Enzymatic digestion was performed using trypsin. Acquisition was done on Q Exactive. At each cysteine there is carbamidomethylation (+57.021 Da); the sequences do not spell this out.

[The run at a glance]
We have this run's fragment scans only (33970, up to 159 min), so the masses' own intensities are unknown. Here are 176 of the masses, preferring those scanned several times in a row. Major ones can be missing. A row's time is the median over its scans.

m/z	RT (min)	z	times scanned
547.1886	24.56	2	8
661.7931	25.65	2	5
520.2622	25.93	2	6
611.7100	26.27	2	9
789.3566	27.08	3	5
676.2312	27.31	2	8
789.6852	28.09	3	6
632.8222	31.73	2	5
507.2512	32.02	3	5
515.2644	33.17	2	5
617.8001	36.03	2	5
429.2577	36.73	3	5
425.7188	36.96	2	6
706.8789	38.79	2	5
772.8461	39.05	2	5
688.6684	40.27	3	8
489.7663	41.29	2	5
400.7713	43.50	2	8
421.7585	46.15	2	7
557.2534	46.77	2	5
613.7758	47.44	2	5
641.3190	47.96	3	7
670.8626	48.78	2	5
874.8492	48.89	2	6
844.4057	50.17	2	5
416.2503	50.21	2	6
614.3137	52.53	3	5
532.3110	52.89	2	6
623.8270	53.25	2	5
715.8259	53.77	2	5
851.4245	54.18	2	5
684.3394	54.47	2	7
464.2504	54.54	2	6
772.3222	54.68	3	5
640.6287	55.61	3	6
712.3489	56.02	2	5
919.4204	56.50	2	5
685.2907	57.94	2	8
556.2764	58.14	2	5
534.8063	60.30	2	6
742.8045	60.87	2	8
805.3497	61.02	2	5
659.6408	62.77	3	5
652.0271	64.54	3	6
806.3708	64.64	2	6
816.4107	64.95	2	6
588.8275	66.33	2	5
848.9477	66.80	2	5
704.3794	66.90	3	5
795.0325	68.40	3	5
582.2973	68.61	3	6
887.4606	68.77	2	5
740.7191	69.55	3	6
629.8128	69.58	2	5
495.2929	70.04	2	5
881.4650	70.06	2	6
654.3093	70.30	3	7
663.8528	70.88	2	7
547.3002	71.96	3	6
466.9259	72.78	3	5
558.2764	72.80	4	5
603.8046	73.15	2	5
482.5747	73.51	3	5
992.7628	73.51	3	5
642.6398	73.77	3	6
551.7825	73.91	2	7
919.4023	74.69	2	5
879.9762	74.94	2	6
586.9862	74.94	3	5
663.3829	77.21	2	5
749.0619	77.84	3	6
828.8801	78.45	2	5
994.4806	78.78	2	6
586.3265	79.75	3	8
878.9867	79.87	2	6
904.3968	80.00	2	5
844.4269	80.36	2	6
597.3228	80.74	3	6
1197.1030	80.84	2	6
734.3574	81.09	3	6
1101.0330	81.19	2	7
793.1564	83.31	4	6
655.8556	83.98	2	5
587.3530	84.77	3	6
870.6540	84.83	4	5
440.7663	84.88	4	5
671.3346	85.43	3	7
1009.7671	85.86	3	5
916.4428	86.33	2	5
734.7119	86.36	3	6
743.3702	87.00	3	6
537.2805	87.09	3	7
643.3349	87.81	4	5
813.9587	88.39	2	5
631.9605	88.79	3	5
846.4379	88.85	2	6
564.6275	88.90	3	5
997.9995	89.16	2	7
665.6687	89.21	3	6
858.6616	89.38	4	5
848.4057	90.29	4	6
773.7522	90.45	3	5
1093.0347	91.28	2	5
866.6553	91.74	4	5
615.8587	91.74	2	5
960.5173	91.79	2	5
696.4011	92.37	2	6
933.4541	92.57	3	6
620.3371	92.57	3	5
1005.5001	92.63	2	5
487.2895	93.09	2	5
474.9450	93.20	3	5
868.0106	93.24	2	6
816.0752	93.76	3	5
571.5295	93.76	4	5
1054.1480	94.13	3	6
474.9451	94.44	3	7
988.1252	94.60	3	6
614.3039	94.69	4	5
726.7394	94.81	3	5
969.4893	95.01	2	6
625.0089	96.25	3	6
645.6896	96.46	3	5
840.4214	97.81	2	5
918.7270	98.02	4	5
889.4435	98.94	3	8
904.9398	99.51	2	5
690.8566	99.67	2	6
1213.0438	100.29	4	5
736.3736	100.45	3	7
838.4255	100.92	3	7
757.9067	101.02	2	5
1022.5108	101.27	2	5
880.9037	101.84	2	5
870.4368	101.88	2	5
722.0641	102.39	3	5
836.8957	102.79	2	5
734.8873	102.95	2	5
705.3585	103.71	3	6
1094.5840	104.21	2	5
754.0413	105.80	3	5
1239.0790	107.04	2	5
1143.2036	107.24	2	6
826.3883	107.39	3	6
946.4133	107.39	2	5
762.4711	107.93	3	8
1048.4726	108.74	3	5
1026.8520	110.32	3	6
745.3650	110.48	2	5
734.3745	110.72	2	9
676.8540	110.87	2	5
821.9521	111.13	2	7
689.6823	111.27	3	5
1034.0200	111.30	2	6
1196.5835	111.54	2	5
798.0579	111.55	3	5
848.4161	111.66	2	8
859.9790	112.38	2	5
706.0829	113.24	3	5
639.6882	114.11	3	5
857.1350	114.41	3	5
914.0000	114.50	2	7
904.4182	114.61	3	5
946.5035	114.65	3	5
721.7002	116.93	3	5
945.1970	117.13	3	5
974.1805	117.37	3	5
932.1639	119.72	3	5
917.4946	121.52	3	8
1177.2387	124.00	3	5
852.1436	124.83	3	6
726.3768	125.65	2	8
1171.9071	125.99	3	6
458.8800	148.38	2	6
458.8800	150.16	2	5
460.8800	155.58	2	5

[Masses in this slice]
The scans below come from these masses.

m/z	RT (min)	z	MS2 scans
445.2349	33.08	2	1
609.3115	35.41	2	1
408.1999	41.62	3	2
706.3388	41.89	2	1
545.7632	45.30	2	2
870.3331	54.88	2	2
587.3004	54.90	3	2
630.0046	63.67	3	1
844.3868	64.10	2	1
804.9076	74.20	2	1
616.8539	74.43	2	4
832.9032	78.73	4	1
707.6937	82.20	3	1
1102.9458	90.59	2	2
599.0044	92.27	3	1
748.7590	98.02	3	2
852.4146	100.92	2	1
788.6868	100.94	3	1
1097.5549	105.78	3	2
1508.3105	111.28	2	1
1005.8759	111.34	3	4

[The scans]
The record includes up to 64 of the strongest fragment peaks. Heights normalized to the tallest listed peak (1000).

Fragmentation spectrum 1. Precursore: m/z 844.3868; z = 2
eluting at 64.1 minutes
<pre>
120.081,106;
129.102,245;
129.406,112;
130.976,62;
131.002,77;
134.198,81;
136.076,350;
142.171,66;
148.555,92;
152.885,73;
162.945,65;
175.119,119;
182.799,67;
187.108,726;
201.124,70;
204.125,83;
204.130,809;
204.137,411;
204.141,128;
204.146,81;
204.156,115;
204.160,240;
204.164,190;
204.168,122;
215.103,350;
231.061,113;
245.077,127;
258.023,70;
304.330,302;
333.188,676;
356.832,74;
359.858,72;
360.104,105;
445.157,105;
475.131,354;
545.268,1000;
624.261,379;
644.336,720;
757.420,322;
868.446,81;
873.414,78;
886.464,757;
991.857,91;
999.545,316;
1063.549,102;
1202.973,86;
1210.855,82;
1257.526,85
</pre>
Explained peaks:
- y1+ +R, 175.119
- y3+ +AS, 333.188
- y5+ +PD, 545.268
- y6+ +V, 644.336
- y7+ +I, 757.420
- y8+ +E, 886.464
- y9+ +I, 999.545
- b2+ +DV, 215.103
- b4+ +DD, 445.157
- y8-H2O+, 868.446
- a2+, 187.108
- internal-DD, 231.061
- internal-DE, 245.077
- internal-DDE, 360.104
- internal-DDED, 475.131
Peptide: DVDDEDIEIVPDASR (0.99)

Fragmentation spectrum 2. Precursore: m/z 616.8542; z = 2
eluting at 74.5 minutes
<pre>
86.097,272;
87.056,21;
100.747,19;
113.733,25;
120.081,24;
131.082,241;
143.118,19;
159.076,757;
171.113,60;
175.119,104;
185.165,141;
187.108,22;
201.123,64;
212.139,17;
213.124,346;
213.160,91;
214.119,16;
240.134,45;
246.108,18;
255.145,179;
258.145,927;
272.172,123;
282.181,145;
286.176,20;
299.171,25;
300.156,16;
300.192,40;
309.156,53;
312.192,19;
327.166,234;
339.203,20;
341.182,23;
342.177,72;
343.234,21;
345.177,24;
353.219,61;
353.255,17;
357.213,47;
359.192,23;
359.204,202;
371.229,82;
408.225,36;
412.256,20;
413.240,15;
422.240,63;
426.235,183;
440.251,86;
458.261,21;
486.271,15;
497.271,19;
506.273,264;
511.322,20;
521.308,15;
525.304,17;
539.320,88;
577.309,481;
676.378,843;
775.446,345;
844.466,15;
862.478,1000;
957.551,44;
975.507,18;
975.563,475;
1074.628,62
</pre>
Explained peaks:
- y1+ +R, 175.119
- y2+ +P, 272.172
- y3+ +S, 359.204
- y4+ +F, 506.273
- y5+ +A, 577.309
- y6+ +V, 676.378
- y7+ +V, 775.446
- y8+ +S, 862.478
- y9+ +L, 975.563
- y10+ +V, 1074.628
- b2+ +SA, 159.076
- b3+ +V, 258.145
- b4+ +L, 371.229
- b5+ +S, 458.261
- y2-NH3+, 255.145
- y3-NH3+, 342.177
- y8-H2O+, 844.466
- y9-H2O+, 957.551
- b3-H2O+, 240.134
- b4-H2O+, 353.219
- b5-H2O+, 440.251
- b6-H2O+, 539.320
- a2+, 131.082
- a4+, 343.234
- internal-AV-CO, 143.118
- internal-AV, 171.113
- internal-VL-CO, 185.165
- internal-SV, 187.108
- internal-LS, 201.123
- internal-VL, 213.160
- internal-VLS-H2O, 282.181
- internal-SVV, 286.176
- internal-VLS, 300.192
- internal-SVVA, 357.213
- immonium L/I, 86.097
- immonium F, 120.081
Peptide: SAVLSVVAFSPR (0.99)

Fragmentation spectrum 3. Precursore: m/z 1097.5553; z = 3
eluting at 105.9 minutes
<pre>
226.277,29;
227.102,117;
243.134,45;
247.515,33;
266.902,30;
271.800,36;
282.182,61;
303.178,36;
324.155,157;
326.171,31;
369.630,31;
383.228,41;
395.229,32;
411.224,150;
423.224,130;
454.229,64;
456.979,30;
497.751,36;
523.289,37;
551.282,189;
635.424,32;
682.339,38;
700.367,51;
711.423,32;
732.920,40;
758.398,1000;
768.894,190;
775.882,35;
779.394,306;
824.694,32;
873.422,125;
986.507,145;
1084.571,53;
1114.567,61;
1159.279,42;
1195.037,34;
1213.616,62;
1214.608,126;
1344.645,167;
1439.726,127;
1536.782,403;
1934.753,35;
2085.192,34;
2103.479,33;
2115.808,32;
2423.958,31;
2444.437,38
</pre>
Explained peaks:
- y2+ +QR, 303.178
- y6+, 758.398
- y7+ +D, 873.422
- y8+ +L, 986.507
- y9+ +Q, 1114.567
- y12+ +PEV, 1439.726
- y13+ +P, 1536.782
- y13++, 768.894
- b10+, 1084.571
- b11+ +E, 1213.616
- b12+ +M, 1344.645
- internal-EP, 227.102
- internal-LE, 243.134
- internal-PAL, 282.182
- internal-EPP, 324.155
- internal-PEV, 326.171
- internal-PALE, 411.224
- internal-PPEV, 423.224
- internal-PNLE, 454.229
- internal-PPEVQ, 551.282
- internal-PEVQLD, 682.339
- internal-PNLEFV, 700.367
Peptide: LVGDPNLEFVEMPALEPPEVQLDPNLMQR (0.90)

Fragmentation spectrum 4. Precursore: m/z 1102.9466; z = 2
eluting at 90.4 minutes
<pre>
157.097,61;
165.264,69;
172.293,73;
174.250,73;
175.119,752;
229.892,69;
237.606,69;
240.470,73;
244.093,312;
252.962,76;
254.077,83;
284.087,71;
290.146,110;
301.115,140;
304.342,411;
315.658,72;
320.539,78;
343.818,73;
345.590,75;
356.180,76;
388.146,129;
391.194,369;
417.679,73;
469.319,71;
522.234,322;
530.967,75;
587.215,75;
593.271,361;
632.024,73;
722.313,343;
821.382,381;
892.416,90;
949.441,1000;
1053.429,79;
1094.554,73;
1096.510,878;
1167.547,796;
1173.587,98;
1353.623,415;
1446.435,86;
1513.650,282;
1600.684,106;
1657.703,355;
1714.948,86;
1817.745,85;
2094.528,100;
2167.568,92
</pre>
Explained peaks:
- y1+ +R, 175.119
- y2+ +D, 290.146
- y3+ +T, 391.194
- y4+ +M, 522.234
- y5+ +A, 593.271
- y6+ +E, 722.313
- y7+ +V, 821.382
- y8+ +A, 892.416
- y9+ +G, 949.441
- y10+ +F, 1096.510
- y11+ +A, 1167.547
- y12+ +W, 1353.623
- y13+ +C, 1513.650
- y14+ +S, 1600.684
- y15+ +G, 1657.703
- y16+ +C, 1817.745
- b2+ +DQ, 244.093
- b3+ +G, 301.115
- b4+ +S, 388.146
- b3-NH3+, 284.087
Peptide: DQGSCGSCWAFGAVEAMTDR (0.99)

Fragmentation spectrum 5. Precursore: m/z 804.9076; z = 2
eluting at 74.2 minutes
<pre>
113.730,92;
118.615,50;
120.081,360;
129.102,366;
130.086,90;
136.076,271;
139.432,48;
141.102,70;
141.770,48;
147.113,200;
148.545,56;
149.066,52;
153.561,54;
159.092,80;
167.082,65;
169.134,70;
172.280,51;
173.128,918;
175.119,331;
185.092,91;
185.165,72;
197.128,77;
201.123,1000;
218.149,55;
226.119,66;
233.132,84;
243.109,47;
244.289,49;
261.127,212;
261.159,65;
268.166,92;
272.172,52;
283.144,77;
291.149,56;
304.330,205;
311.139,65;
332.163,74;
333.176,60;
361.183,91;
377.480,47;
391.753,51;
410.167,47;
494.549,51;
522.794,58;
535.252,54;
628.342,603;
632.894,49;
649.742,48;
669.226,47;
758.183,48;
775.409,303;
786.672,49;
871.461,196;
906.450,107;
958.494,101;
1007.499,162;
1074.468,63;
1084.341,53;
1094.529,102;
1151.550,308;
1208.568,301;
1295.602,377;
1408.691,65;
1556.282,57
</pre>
Explained peaks:
- y1+ +R, 175.119
- y3+ +AD, 361.183
- y6+ +PGI, 628.342
- y7+ +F, 775.409
- y8+ +M, 906.450
- y9+ +T, 1007.499
- y10+ +S, 1094.529
- y11+ +G, 1151.550
- y12+ +G, 1208.568
- y13+ +S, 1295.602
- y14+ +L, 1408.691
- b2+ +TV, 201.123
- a2+, 173.128
- internal-PGI, 268.166
- immonium F, 120.081
Peptide: TVLSGGSTMFPGIADR (0.99)

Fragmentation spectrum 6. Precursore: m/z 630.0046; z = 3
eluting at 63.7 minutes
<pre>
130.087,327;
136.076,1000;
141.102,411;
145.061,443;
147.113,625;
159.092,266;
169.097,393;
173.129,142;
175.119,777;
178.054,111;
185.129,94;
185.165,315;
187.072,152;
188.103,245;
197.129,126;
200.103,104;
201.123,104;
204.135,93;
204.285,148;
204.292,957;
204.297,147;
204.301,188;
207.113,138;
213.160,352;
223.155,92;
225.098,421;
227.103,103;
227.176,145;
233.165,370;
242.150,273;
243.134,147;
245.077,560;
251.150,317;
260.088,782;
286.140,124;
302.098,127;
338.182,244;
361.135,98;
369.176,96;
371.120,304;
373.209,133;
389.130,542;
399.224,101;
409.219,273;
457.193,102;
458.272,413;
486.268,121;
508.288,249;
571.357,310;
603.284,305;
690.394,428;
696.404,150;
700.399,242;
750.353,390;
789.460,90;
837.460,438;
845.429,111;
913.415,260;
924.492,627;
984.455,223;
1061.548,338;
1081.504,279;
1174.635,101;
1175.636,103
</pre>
Explained peaks:
- y1+ +R, 175.119
- y4+ +PSV, 458.272
- y5+ +L, 571.357
- y6+ +E, 700.399
- y7+ +H, 837.460
- y8+ +S, 924.492
- y9+ +H, 1061.548
- y10+ +L, 1174.635
- b2+ +SG, 145.061
- b3+ +D, 260.088
- b4+ +E, 389.130
- b4-H2O+, 371.120
- a4+, 361.135
- internal-GDE, 302.098
- internal-LHS, 338.182
- y10+ M+1, 1175.636
Peptide: SGDEILVLHSHELPSVR (0.99)

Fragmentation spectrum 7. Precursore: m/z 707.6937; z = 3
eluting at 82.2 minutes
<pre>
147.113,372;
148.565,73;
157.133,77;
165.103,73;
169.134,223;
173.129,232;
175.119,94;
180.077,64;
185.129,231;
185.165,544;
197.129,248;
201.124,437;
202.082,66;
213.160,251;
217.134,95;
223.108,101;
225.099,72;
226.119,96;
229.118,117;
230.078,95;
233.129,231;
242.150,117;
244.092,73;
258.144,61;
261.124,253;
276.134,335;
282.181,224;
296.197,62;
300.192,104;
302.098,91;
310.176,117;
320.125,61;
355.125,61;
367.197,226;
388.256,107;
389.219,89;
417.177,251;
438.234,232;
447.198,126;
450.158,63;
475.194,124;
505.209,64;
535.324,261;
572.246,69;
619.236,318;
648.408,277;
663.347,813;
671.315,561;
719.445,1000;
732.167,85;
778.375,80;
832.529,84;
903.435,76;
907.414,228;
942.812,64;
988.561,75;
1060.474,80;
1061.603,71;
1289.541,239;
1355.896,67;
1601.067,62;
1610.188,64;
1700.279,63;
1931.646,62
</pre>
Explained peaks:
- y1+ +K, 147.113
- y3+ +QL, 388.256
- y4+ +F, 535.324
- y5+ +L, 648.408
- y6+ +A, 719.445
- y7+ +I, 832.529
- y9+ +ND, 1061.603
- b4+, 475.194
- b5+ +P, 572.246
- b6+ +V, 671.315
- b9+ +PYE, 1060.474
- b11+ +ND, 1289.541
- b3-H2O+, 320.125
- a2+, 223.108
- a4+, 447.198
- internal-LFQ, 389.219
- internal-PYEND, 619.236
Peptide: SYSHPVPYENDIALFQLK (0.99)

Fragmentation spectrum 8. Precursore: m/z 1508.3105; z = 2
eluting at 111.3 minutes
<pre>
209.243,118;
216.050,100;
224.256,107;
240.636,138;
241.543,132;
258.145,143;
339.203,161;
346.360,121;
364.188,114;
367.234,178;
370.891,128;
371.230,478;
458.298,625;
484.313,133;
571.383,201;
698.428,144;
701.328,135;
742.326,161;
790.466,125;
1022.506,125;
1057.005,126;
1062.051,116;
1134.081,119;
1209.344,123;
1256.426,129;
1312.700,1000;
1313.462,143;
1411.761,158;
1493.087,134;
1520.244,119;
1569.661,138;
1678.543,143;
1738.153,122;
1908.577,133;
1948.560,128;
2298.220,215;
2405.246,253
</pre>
Explained peaks:
- y4+, 458.298
- y5+ +L, 571.383
- y12+, 1312.700
- y13+ +V, 1411.761
- b5+, 484.313
- b4-H2O+, 367.234
- internal-SAV, 258.145
- internal-QPL, 339.203
- internal-ISAV, 371.230
Peptide: LISAVQPLQGTFWYVPSAEELDLPTLK (0.60); or something else (0.40)

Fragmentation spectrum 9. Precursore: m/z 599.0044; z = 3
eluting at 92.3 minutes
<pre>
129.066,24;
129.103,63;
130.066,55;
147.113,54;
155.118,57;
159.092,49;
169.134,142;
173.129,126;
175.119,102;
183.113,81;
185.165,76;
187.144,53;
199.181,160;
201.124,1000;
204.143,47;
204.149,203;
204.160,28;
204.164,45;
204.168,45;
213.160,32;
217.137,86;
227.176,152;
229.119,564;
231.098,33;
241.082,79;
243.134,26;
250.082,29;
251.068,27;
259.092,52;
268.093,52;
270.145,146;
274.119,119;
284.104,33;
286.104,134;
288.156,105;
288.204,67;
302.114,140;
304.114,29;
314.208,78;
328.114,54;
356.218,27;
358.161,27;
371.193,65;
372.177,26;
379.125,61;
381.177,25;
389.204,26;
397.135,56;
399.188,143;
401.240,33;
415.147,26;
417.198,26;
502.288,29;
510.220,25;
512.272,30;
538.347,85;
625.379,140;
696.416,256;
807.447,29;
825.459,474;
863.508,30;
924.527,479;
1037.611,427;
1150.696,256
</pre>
Explained peaks:
- y1+ +R, 175.119
- y2+ +L, 288.204
- y4+ +HI, 538.347
- y5+ +S, 625.379
- y6+ +A, 696.416
- y7+ +E, 825.459
- y8+ +V, 924.527
- y9+ +L, 1037.611
- y10+ +L, 1150.696
- b2+ +VE, 229.119
- b3+ +E, 358.161
- y7-H2O+, 807.447
- a2+, 201.124
- internal-LV-CO, 185.165
- internal-IL-CO, 199.181
- internal-LV, 213.160
- internal-IL, 227.176
- internal-EE-CO, 231.098
- internal-EE-H2O, 241.082
- internal-EE, 259.092
- internal-SSI-H2O, 270.145
- internal-ESS-H2O, 286.104
- internal-SSI, 288.156
- internal-ESS, 304.114
- internal-SIL, 314.208
- internal-SSIL, 401.240
- internal-ESSI, 417.198
Peptide: VEESSILLVEASHILR (0.99)

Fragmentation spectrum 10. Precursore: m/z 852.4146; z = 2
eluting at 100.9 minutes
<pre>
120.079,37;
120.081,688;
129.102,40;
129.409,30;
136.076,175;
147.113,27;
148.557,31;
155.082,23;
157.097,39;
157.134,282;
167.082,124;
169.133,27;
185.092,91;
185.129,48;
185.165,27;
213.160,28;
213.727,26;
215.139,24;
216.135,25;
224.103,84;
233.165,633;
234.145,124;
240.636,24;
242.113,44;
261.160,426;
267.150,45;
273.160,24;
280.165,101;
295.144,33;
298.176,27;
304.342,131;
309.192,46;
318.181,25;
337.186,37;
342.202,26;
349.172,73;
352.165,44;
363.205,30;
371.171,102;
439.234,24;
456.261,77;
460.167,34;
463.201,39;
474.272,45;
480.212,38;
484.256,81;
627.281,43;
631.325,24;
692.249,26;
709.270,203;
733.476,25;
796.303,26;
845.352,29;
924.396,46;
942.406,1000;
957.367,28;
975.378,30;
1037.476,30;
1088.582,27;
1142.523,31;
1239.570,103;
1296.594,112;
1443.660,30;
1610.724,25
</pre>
Explained peaks:
- y1+ +K, 147.113
- y2+ +S, 234.145
- y3+ +D, 349.172
- y4+ +M, 480.212
- y5+ +F, 627.281
- y7+ +SM, 845.352
- y8+ +P, 942.406
- y10+ +SI, 1142.523
- y11+ +P, 1239.570
- y12+ +G, 1296.594
- y13+ +F, 1443.660
- b2+ +IF, 261.160
- y1-H2O+, 129.102
- y2-H2O+, 216.135
- y8-H2O+, 924.396
- y9-H2O+, 1037.476
- b6-H2O+, 631.325
- a2+, 233.165
- internal-GP, 155.082
- internal-PS-CO, 157.097
- internal-PS-H2O, 167.082
- internal-PS, 185.092
- internal-GPS-H2O, 224.103
- internal-GPS, 242.113
- internal-FF-CO, 267.150
- internal-PSI-H2O, 280.165
- internal-FF, 295.144
- internal-PSI, 298.176
- internal-FFG, 352.165
- internal-PSMF, 463.201
- internal-PSMFMD, 709.270
- immonium F, 120.081
Peptide: IFFGPSIPSMFMDSK (0.99)

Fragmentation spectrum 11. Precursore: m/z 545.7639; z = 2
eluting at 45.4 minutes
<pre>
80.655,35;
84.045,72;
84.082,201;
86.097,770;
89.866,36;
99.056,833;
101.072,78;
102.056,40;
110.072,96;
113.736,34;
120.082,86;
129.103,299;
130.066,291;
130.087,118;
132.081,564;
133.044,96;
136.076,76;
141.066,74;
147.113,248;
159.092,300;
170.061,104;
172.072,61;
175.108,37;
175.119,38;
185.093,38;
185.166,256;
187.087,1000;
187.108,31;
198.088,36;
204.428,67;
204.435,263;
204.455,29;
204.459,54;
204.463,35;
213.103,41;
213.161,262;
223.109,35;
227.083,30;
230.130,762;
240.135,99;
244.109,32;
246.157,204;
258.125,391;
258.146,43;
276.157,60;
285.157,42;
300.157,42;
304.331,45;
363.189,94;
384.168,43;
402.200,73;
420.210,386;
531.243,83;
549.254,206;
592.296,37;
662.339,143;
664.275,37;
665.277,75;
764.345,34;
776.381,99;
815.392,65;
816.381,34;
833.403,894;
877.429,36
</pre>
Explained peaks:
- y1+ +K, 147.113
- y2+ +E, 276.157
- y3+ +S, 363.189
- y4+ +G, 420.210
- y5+ +E, 549.254
- y6+ +L, 662.339
- y7+ +N, 776.381
- y8+ +G, 833.403
- b2+ +AW, 258.125
- y1-H2O+, 129.103
- y1-NH3+, 130.087
- y2-H2O+, 258.146
- y4-H2O+, 402.200
- y5-H2O+, 531.243
- y8-H2O+, 815.392
- y8-NH3+, 816.381
- a2+, 230.130
- internal-GN, 172.072
- internal-WG, 244.109
- internal-GNL, 285.157
- internal-LEG, 300.157
- immonium E-H2O, 84.045
- immonium K-NH3, 84.082
- immonium L/I, 86.097
- immonium E, 102.056
- immonium W, 159.092
Peptide: AWGNLEGSEK (0.99)

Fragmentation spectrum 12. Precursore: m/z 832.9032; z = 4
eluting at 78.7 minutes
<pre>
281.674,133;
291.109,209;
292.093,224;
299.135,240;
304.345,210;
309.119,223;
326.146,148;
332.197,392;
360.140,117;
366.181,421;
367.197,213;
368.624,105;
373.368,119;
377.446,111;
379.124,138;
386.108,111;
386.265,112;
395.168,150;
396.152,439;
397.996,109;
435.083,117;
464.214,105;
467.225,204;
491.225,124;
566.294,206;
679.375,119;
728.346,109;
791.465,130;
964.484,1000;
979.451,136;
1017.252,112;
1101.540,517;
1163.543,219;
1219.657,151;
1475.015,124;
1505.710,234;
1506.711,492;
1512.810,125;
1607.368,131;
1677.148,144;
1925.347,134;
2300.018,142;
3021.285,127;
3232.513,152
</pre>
Explained peaks:
- y3+ +YER, 467.225
- y4+ +V, 566.294
- y5+ +L, 679.375
- y8+ +GNN, 964.484
- y9+ +H, 1101.540
- y13+, 1505.710
- b3+ +NPN, 326.146
- b3-NH3+, 309.119
- b4-H2O+, 395.168
- b4-NH3+, 396.152
- internal-PNS, 299.135
- internal-LFA, 332.197
- internal-FAF, 366.181
Peptide: NPNSLFAFLPNHNQQTPSGYHGNNLVYER (0.90)

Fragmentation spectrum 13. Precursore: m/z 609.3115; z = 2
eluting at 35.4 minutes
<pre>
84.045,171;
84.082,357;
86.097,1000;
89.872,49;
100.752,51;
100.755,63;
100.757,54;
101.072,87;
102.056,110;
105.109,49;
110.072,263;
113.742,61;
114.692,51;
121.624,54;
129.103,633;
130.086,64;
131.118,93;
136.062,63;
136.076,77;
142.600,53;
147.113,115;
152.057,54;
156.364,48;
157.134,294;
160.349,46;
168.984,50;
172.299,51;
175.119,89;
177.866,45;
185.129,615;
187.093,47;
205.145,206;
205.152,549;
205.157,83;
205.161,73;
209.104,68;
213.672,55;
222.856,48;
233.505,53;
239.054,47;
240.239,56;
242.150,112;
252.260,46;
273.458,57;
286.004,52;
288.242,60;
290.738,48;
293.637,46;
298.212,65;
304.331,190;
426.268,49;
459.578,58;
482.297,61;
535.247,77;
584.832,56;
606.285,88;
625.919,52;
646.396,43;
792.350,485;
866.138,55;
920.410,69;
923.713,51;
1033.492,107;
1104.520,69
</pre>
Explained peaks:
- y1+ +R, 175.119
- y5+, 535.247
- y6+ +A, 606.285
- y8+ +GE, 792.350
- y9+ +Q, 920.410
- y10+ +L, 1033.492
- y11+ +A, 1104.520
- b2+ +IA, 185.129
- b3+ +L, 298.212
- b4+ +Q, 426.268
- a2+, 157.134
- immonium E-H2O, 84.045
- immonium L/I, 86.097
- immonium Q, 101.072
- immonium E, 102.056
Peptide: IALQGEAGESSR (0.99)

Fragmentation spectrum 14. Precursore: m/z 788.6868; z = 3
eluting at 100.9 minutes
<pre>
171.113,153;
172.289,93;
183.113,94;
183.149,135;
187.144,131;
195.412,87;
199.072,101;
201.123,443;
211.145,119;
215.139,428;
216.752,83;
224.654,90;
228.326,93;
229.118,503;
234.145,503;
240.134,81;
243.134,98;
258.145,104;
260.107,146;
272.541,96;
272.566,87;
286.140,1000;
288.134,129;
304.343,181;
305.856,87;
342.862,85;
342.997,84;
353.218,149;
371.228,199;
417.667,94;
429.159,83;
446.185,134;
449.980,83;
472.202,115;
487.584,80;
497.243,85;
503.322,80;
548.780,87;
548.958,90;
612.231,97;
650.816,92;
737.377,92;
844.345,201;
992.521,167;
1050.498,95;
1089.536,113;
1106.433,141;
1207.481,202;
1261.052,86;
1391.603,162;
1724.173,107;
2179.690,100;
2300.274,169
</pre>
Explained peaks:
- y2+ +SK, 234.145
- y7+, 844.345
- y9+ +DF, 1106.433
- y10+ +T, 1207.481
- y12+ +AL, 1391.603
- b2+ +LD, 229.118
- b3+ +G, 286.140
- y4-H2O+, 446.185
- a2+, 201.123
- a3+, 258.145
- internal-GL, 171.113
- internal-LT-CO, 187.144
- internal-LT, 215.139
- internal-LE, 243.134
- internal-MQ, 260.107
Peptide: LDGLEWMQALTDFHQDDDSK (0.90)

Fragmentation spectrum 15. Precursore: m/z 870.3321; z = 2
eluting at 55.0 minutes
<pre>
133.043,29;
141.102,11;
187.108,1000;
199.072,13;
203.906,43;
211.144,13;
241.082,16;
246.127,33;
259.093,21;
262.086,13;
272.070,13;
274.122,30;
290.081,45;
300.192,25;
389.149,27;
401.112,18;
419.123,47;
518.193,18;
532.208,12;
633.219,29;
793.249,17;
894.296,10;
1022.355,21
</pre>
Explained peaks:
- y2+ +PA, 187.108
- y3+ +L, 300.192
- b2+ +CL, 274.122
- b3+ +D, 389.149
- b4+ +E, 518.193
- b5+ +D, 633.219
- b6+ +C, 793.249
- b7+ +T, 894.296
- b8+ +Q, 1022.355
- a1+, 133.043
- a2+, 246.127
- internal-LP, 211.144
- internal-EE-H2O, 241.082
- internal-EE, 259.093
- internal-CT, 262.086
- internal-CE-H2O, 272.070
- internal-CE, 290.081
- internal-CEE-H2O, 401.112
- internal-CEE, 419.123
- internal-CEEL, 532.208
Peptide: CLDEDCTQCEELPA (0.99)

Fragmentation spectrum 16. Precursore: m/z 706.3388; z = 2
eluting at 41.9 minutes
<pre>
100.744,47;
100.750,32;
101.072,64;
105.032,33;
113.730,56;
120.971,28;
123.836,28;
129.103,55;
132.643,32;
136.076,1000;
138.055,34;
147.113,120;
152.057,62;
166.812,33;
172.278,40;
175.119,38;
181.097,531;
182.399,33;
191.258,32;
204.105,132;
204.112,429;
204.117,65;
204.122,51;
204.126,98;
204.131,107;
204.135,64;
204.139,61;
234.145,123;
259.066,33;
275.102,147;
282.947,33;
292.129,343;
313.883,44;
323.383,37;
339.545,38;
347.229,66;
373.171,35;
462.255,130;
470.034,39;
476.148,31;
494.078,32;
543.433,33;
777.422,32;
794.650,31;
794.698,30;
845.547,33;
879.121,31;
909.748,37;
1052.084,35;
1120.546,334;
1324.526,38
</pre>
Explained peaks:
- y1+ +K, 147.113
- y2+ +S, 234.145
- y3+ +L, 347.229
- y4+ +D, 462.255
- y10+, 1120.546
- b2+ +YQ, 292.129
- y1-H2O+, 129.103
- b2-NH3+, 275.102
- immonium Q, 101.072
- immonium Y, 136.076
Peptide: YQSEQNSLDLSK (0.90)

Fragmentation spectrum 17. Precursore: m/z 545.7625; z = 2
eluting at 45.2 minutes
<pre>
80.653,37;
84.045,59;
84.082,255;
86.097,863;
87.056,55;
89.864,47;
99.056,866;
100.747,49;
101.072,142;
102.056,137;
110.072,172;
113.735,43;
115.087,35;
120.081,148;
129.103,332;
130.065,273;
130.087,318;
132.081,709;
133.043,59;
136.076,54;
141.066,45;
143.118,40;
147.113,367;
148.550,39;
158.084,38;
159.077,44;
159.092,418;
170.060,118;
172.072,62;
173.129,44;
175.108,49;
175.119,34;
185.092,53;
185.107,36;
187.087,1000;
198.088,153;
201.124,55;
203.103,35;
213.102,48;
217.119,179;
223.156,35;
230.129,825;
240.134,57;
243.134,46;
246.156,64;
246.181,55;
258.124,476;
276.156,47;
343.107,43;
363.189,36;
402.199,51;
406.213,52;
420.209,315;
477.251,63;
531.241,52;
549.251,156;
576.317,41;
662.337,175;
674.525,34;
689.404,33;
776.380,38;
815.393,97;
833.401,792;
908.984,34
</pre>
The same precursor as scan 11 and at about the same time. Recurring here: scan 11's y1+, y2+, y3+, y4+, y5+, y6+, y7+ and y8+.
Explained peaks:
- y1+ +K, 147.113
- y2+ +E, 276.156
- y3+ +S, 363.189
- y4+ +G, 420.209
- y5+ +E, 549.251
- y6+ +L, 662.337
- y7+ +N, 776.380
- y8+ +G, 833.401
- b2+ +AW, 258.124
- y1-H2O+, 129.103
- y1-NH3+, 130.087
- y4-H2O+, 402.199
- y5-H2O+, 531.241
- y8-H2O+, 815.393
- a2+, 230.129
- internal-GN, 172.072
- internal-LE, 243.134
- immonium E-H2O, 84.045
- immonium K-NH3, 84.082
- immonium L/I, 86.097
- immonium N, 87.056
- immonium E, 102.056
- immonium W, 159.092
Peptide: AWGNLEGSEK (0.99)

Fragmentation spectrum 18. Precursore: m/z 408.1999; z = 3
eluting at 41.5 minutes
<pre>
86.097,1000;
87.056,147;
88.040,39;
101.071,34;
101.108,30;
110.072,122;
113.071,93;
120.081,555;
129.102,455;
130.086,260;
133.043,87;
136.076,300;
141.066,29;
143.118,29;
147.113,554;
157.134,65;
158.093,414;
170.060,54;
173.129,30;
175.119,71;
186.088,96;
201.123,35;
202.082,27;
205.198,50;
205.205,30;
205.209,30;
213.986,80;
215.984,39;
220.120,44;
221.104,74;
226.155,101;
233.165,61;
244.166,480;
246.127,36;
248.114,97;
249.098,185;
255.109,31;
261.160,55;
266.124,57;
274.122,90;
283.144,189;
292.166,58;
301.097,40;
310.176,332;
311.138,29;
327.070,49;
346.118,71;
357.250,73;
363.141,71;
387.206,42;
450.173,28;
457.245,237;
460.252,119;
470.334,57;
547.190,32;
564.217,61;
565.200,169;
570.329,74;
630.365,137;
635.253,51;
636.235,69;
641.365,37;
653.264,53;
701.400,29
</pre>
Explained peaks:
- y1+ +K, 147.113
- y2+ +Y, 310.176
- y3+ +F, 457.245
- y4+ +L, 570.329
- y5+ +A, 641.365
- b2+ +QH, 266.124
- b6+, 653.264
- y1-H2O+, 129.102
- y1-NH3+, 130.086
- y2-H2O+, 292.166
- b2-H2O+, 248.114
- b2-NH3+, 249.098
- b3-NH3+, 363.141
- b4-NH3+, 450.173
- b5-H2O+, 564.217
- b5-NH3+, 565.200
- b6-H2O+, 635.253
- b6-NH3+, 636.235
- a1+, 101.071
- internal-NS, 202.082
- internal-LF-CO, 233.165
- internal-LF, 261.160
- internal-FY-CO, 283.144
- internal-FY, 311.138
- immonium L/I, 86.097
- immonium N, 87.056
- immonium D, 88.040
- immonium K, 101.108
- immonium H, 110.072
- immonium F, 120.081
- immonium Y, 136.076
Peptide: QHNSDALFYK (0.99)

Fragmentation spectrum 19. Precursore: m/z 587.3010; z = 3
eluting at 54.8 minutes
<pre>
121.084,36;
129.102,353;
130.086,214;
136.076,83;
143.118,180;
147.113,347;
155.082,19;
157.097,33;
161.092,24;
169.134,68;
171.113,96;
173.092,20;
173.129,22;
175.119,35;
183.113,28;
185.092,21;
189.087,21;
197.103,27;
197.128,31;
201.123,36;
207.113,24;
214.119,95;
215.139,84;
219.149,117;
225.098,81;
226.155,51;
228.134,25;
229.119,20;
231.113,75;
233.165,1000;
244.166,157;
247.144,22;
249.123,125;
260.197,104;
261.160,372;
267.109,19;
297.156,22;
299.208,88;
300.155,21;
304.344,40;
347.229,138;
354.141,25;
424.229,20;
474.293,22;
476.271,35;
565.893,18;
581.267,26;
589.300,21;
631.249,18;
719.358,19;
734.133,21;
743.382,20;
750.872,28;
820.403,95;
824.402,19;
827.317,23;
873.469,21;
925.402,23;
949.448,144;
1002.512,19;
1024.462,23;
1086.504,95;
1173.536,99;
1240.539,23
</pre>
Explained peaks:
- y1+ +K, 147.113
- y2+ +L, 260.197
- y3+ +S, 347.229
- y4+ +E, 476.271
- y6+ +NE, 719.358
- y7+ +T, 820.403
- y8+ +E, 949.448
- y9+ +H, 1086.504
- y10+ +S, 1173.536
- b2+ +IF, 261.160
- y1-H2O+, 129.102
- y1-NH3+, 130.086
- a2+, 233.165
- internal-GL-CO, 143.118
- internal-VG, 157.097
- internal-GL, 171.113
- internal-LS-CO, 173.129
- internal-LS-H2O, 183.113
- internal-SH-CO, 197.103
- internal-LS, 201.123
- internal-VGG, 214.119
- internal-FV-CO, 219.149
- internal-SH, 225.098
- internal-GGL, 228.134
- internal-FV, 247.144
- internal-HE, 267.109
- internal-SHE, 354.141
Peptide: IFVGGLSHETNEESLK (0.99)

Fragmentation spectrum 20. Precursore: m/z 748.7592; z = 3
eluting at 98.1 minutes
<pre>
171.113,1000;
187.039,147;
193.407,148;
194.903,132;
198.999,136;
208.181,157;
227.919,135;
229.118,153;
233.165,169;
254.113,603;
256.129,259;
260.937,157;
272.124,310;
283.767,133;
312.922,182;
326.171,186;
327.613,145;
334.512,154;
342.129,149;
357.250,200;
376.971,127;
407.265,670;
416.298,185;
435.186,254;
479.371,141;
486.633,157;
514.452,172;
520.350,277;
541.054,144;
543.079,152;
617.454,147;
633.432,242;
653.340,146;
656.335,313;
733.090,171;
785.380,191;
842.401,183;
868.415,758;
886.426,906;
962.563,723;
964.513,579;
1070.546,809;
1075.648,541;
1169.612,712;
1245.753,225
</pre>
Explained peaks:
- y3+ +FLK, 407.265
- y4+ +L, 520.350
- y5+ +L, 633.432
- y8+ +NSQ, 962.563
- y9+ +L, 1075.648
- y11+ +AV, 1245.753
- b6+, 656.335
- b7+ +E, 785.380
- b8+ +T, 886.426
- b10+ +IA, 1070.546
- b11+ +V, 1169.612
- b8-H2O+, 868.415
- internal-AV, 171.113
- internal-VE, 229.118
Peptide: RAVEAEETIAVLNSQLLFLK (0.99)

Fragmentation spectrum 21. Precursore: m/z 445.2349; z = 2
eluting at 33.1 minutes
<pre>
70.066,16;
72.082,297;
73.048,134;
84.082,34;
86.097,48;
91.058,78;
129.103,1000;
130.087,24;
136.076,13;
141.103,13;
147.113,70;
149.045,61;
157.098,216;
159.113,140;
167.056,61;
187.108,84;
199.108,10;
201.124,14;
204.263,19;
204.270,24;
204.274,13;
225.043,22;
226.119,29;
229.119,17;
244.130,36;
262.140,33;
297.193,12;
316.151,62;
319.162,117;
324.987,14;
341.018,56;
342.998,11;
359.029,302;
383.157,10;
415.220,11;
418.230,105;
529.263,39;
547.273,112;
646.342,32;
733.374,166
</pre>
Explained peaks:
- y1+ +K, 147.113
- y2+ +D, 262.140
- y3+ +G, 319.162
- y4+ +V, 418.230
- y5+ +E, 547.273
- y6+ +V, 646.342
- y7+ +S, 733.374
- b2+ +GV, 157.098
- b3+ +S, 244.130
- y1-NH3+, 130.087
- y5-H2O+, 529.263
- b3-H2O+, 226.119
- a2+, 129.103
- internal-VS-CO, 159.113
- internal-VS, 187.108
- internal-VE-CO, 201.124
- internal-VE, 229.119
- internal-SVE, 316.151
- internal-VSVE, 415.220
- immonium V, 72.082
- immonium K-NH3, 84.082
Peptide: GVSVEVGDK (0.99)

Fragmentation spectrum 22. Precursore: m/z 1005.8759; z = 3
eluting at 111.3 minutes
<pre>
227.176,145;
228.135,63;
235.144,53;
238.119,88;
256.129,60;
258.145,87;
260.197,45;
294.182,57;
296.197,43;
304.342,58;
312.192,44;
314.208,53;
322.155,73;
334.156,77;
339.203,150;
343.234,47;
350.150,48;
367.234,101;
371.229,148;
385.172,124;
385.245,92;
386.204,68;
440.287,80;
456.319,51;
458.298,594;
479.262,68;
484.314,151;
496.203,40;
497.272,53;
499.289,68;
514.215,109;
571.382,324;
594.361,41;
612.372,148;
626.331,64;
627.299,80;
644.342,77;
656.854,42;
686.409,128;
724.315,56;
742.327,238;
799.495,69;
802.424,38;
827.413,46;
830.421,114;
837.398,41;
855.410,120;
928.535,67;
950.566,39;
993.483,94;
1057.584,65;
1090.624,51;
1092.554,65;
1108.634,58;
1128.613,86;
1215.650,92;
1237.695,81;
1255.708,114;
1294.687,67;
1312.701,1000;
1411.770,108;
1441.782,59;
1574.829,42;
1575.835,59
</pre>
Explained peaks:
- y2+ +LK, 260.197
- y4+ +PT, 458.298
- y5+ +L, 571.382
- y6+ +D, 686.409
- y7+ +L, 799.495
- y8+ +E, 928.535
- y9+ +E, 1057.584
- y10+ +A, 1128.613
- y11+ +S, 1215.650
- y12+ +P, 1312.701
- y12++, 656.854
- y13+ +V, 1411.770
- y14+ +Y, 1574.829
- b2+ +LI, 227.176
- b3+ +S, 314.208
- b4+ +A, 385.245
- b5+ +V, 484.314
- b6+ +Q, 612.372
- b9+ +PLQ, 950.566
- b11+ +GT, 1108.634
- b12+ +F, 1255.708
- b13+ +W, 1441.782
- y3-H2O+, 343.234
- y4-H2O+, 440.287
- y12-H2O+, 1294.687
- b3-H2O+, 296.197
- b4-H2O+, 367.234
- b6-H2O+, 594.361
- b11-H2O+, 1090.624
- b12-H2O+, 1237.695
- a5+, 456.319
- internal-VQ, 228.135
- internal-PSA-H2O, 238.119
- internal-PSA, 256.129
- internal-SAV, 258.145
- internal-LPT-H2O, 294.182
- internal-LPT, 312.192
- internal-WY-CO, 322.155
- internal-FW, 334.156
- internal-QPL, 339.203
- internal-WY, 350.150
- internal-ISAV, 371.229
- internal-PSAE, 385.172
- internal-SAVQ, 386.204
- internal-PLQGT, 497.272
- internal-PSAEE, 514.215
- internal-PSAEEL, 627.299
- internal-PLQGTF, 644.342
- y14+ M+1, 1575.835
Peptide: LISAVQPLQGTFWYVPSAEELDLPTLK (0.99)

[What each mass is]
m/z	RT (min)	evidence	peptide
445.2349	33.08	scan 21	GVSVEVGDK
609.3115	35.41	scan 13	IALQGEAGESSR
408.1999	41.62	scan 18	QHNSDALFYK
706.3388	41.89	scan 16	YQSEQNSLDLSK
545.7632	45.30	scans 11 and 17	AWGNLEGSEK
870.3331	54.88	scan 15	CLDEDCTQCEELPA
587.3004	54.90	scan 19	IFVGGLSHETNEESLK
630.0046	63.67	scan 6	SGDEILVLHSHELPSVR
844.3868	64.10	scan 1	DVDDEDIEIVPDASR
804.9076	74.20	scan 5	TVLSGGSTMFPGIADR
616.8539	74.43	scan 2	SAVLSVVAFSPR
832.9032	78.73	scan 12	NPNSLFAFLPNHNQQTPSGYHGNNLVYER
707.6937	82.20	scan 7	SYSHPVPYENDIALFQLK
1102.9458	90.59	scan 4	DQGSCGSCWAFGAVEAMTDR
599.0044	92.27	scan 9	VEESSILLVEASHILR
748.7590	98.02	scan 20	RAVEAEETIAVLNSQLLFLK
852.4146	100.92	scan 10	IFFGPSIPSMFMDSK
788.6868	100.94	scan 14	LDGLEWMQALTDFHQDDDSK
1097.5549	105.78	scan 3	LVGDPNLEFVEMPALEPPEVQLDPNLMQR
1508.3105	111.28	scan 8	LISAVQPLQGTFWYVPSAEELDLPTLK (uncertain)
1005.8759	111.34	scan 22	LISAVQPLQGTFWYVPSAEELDLPTLK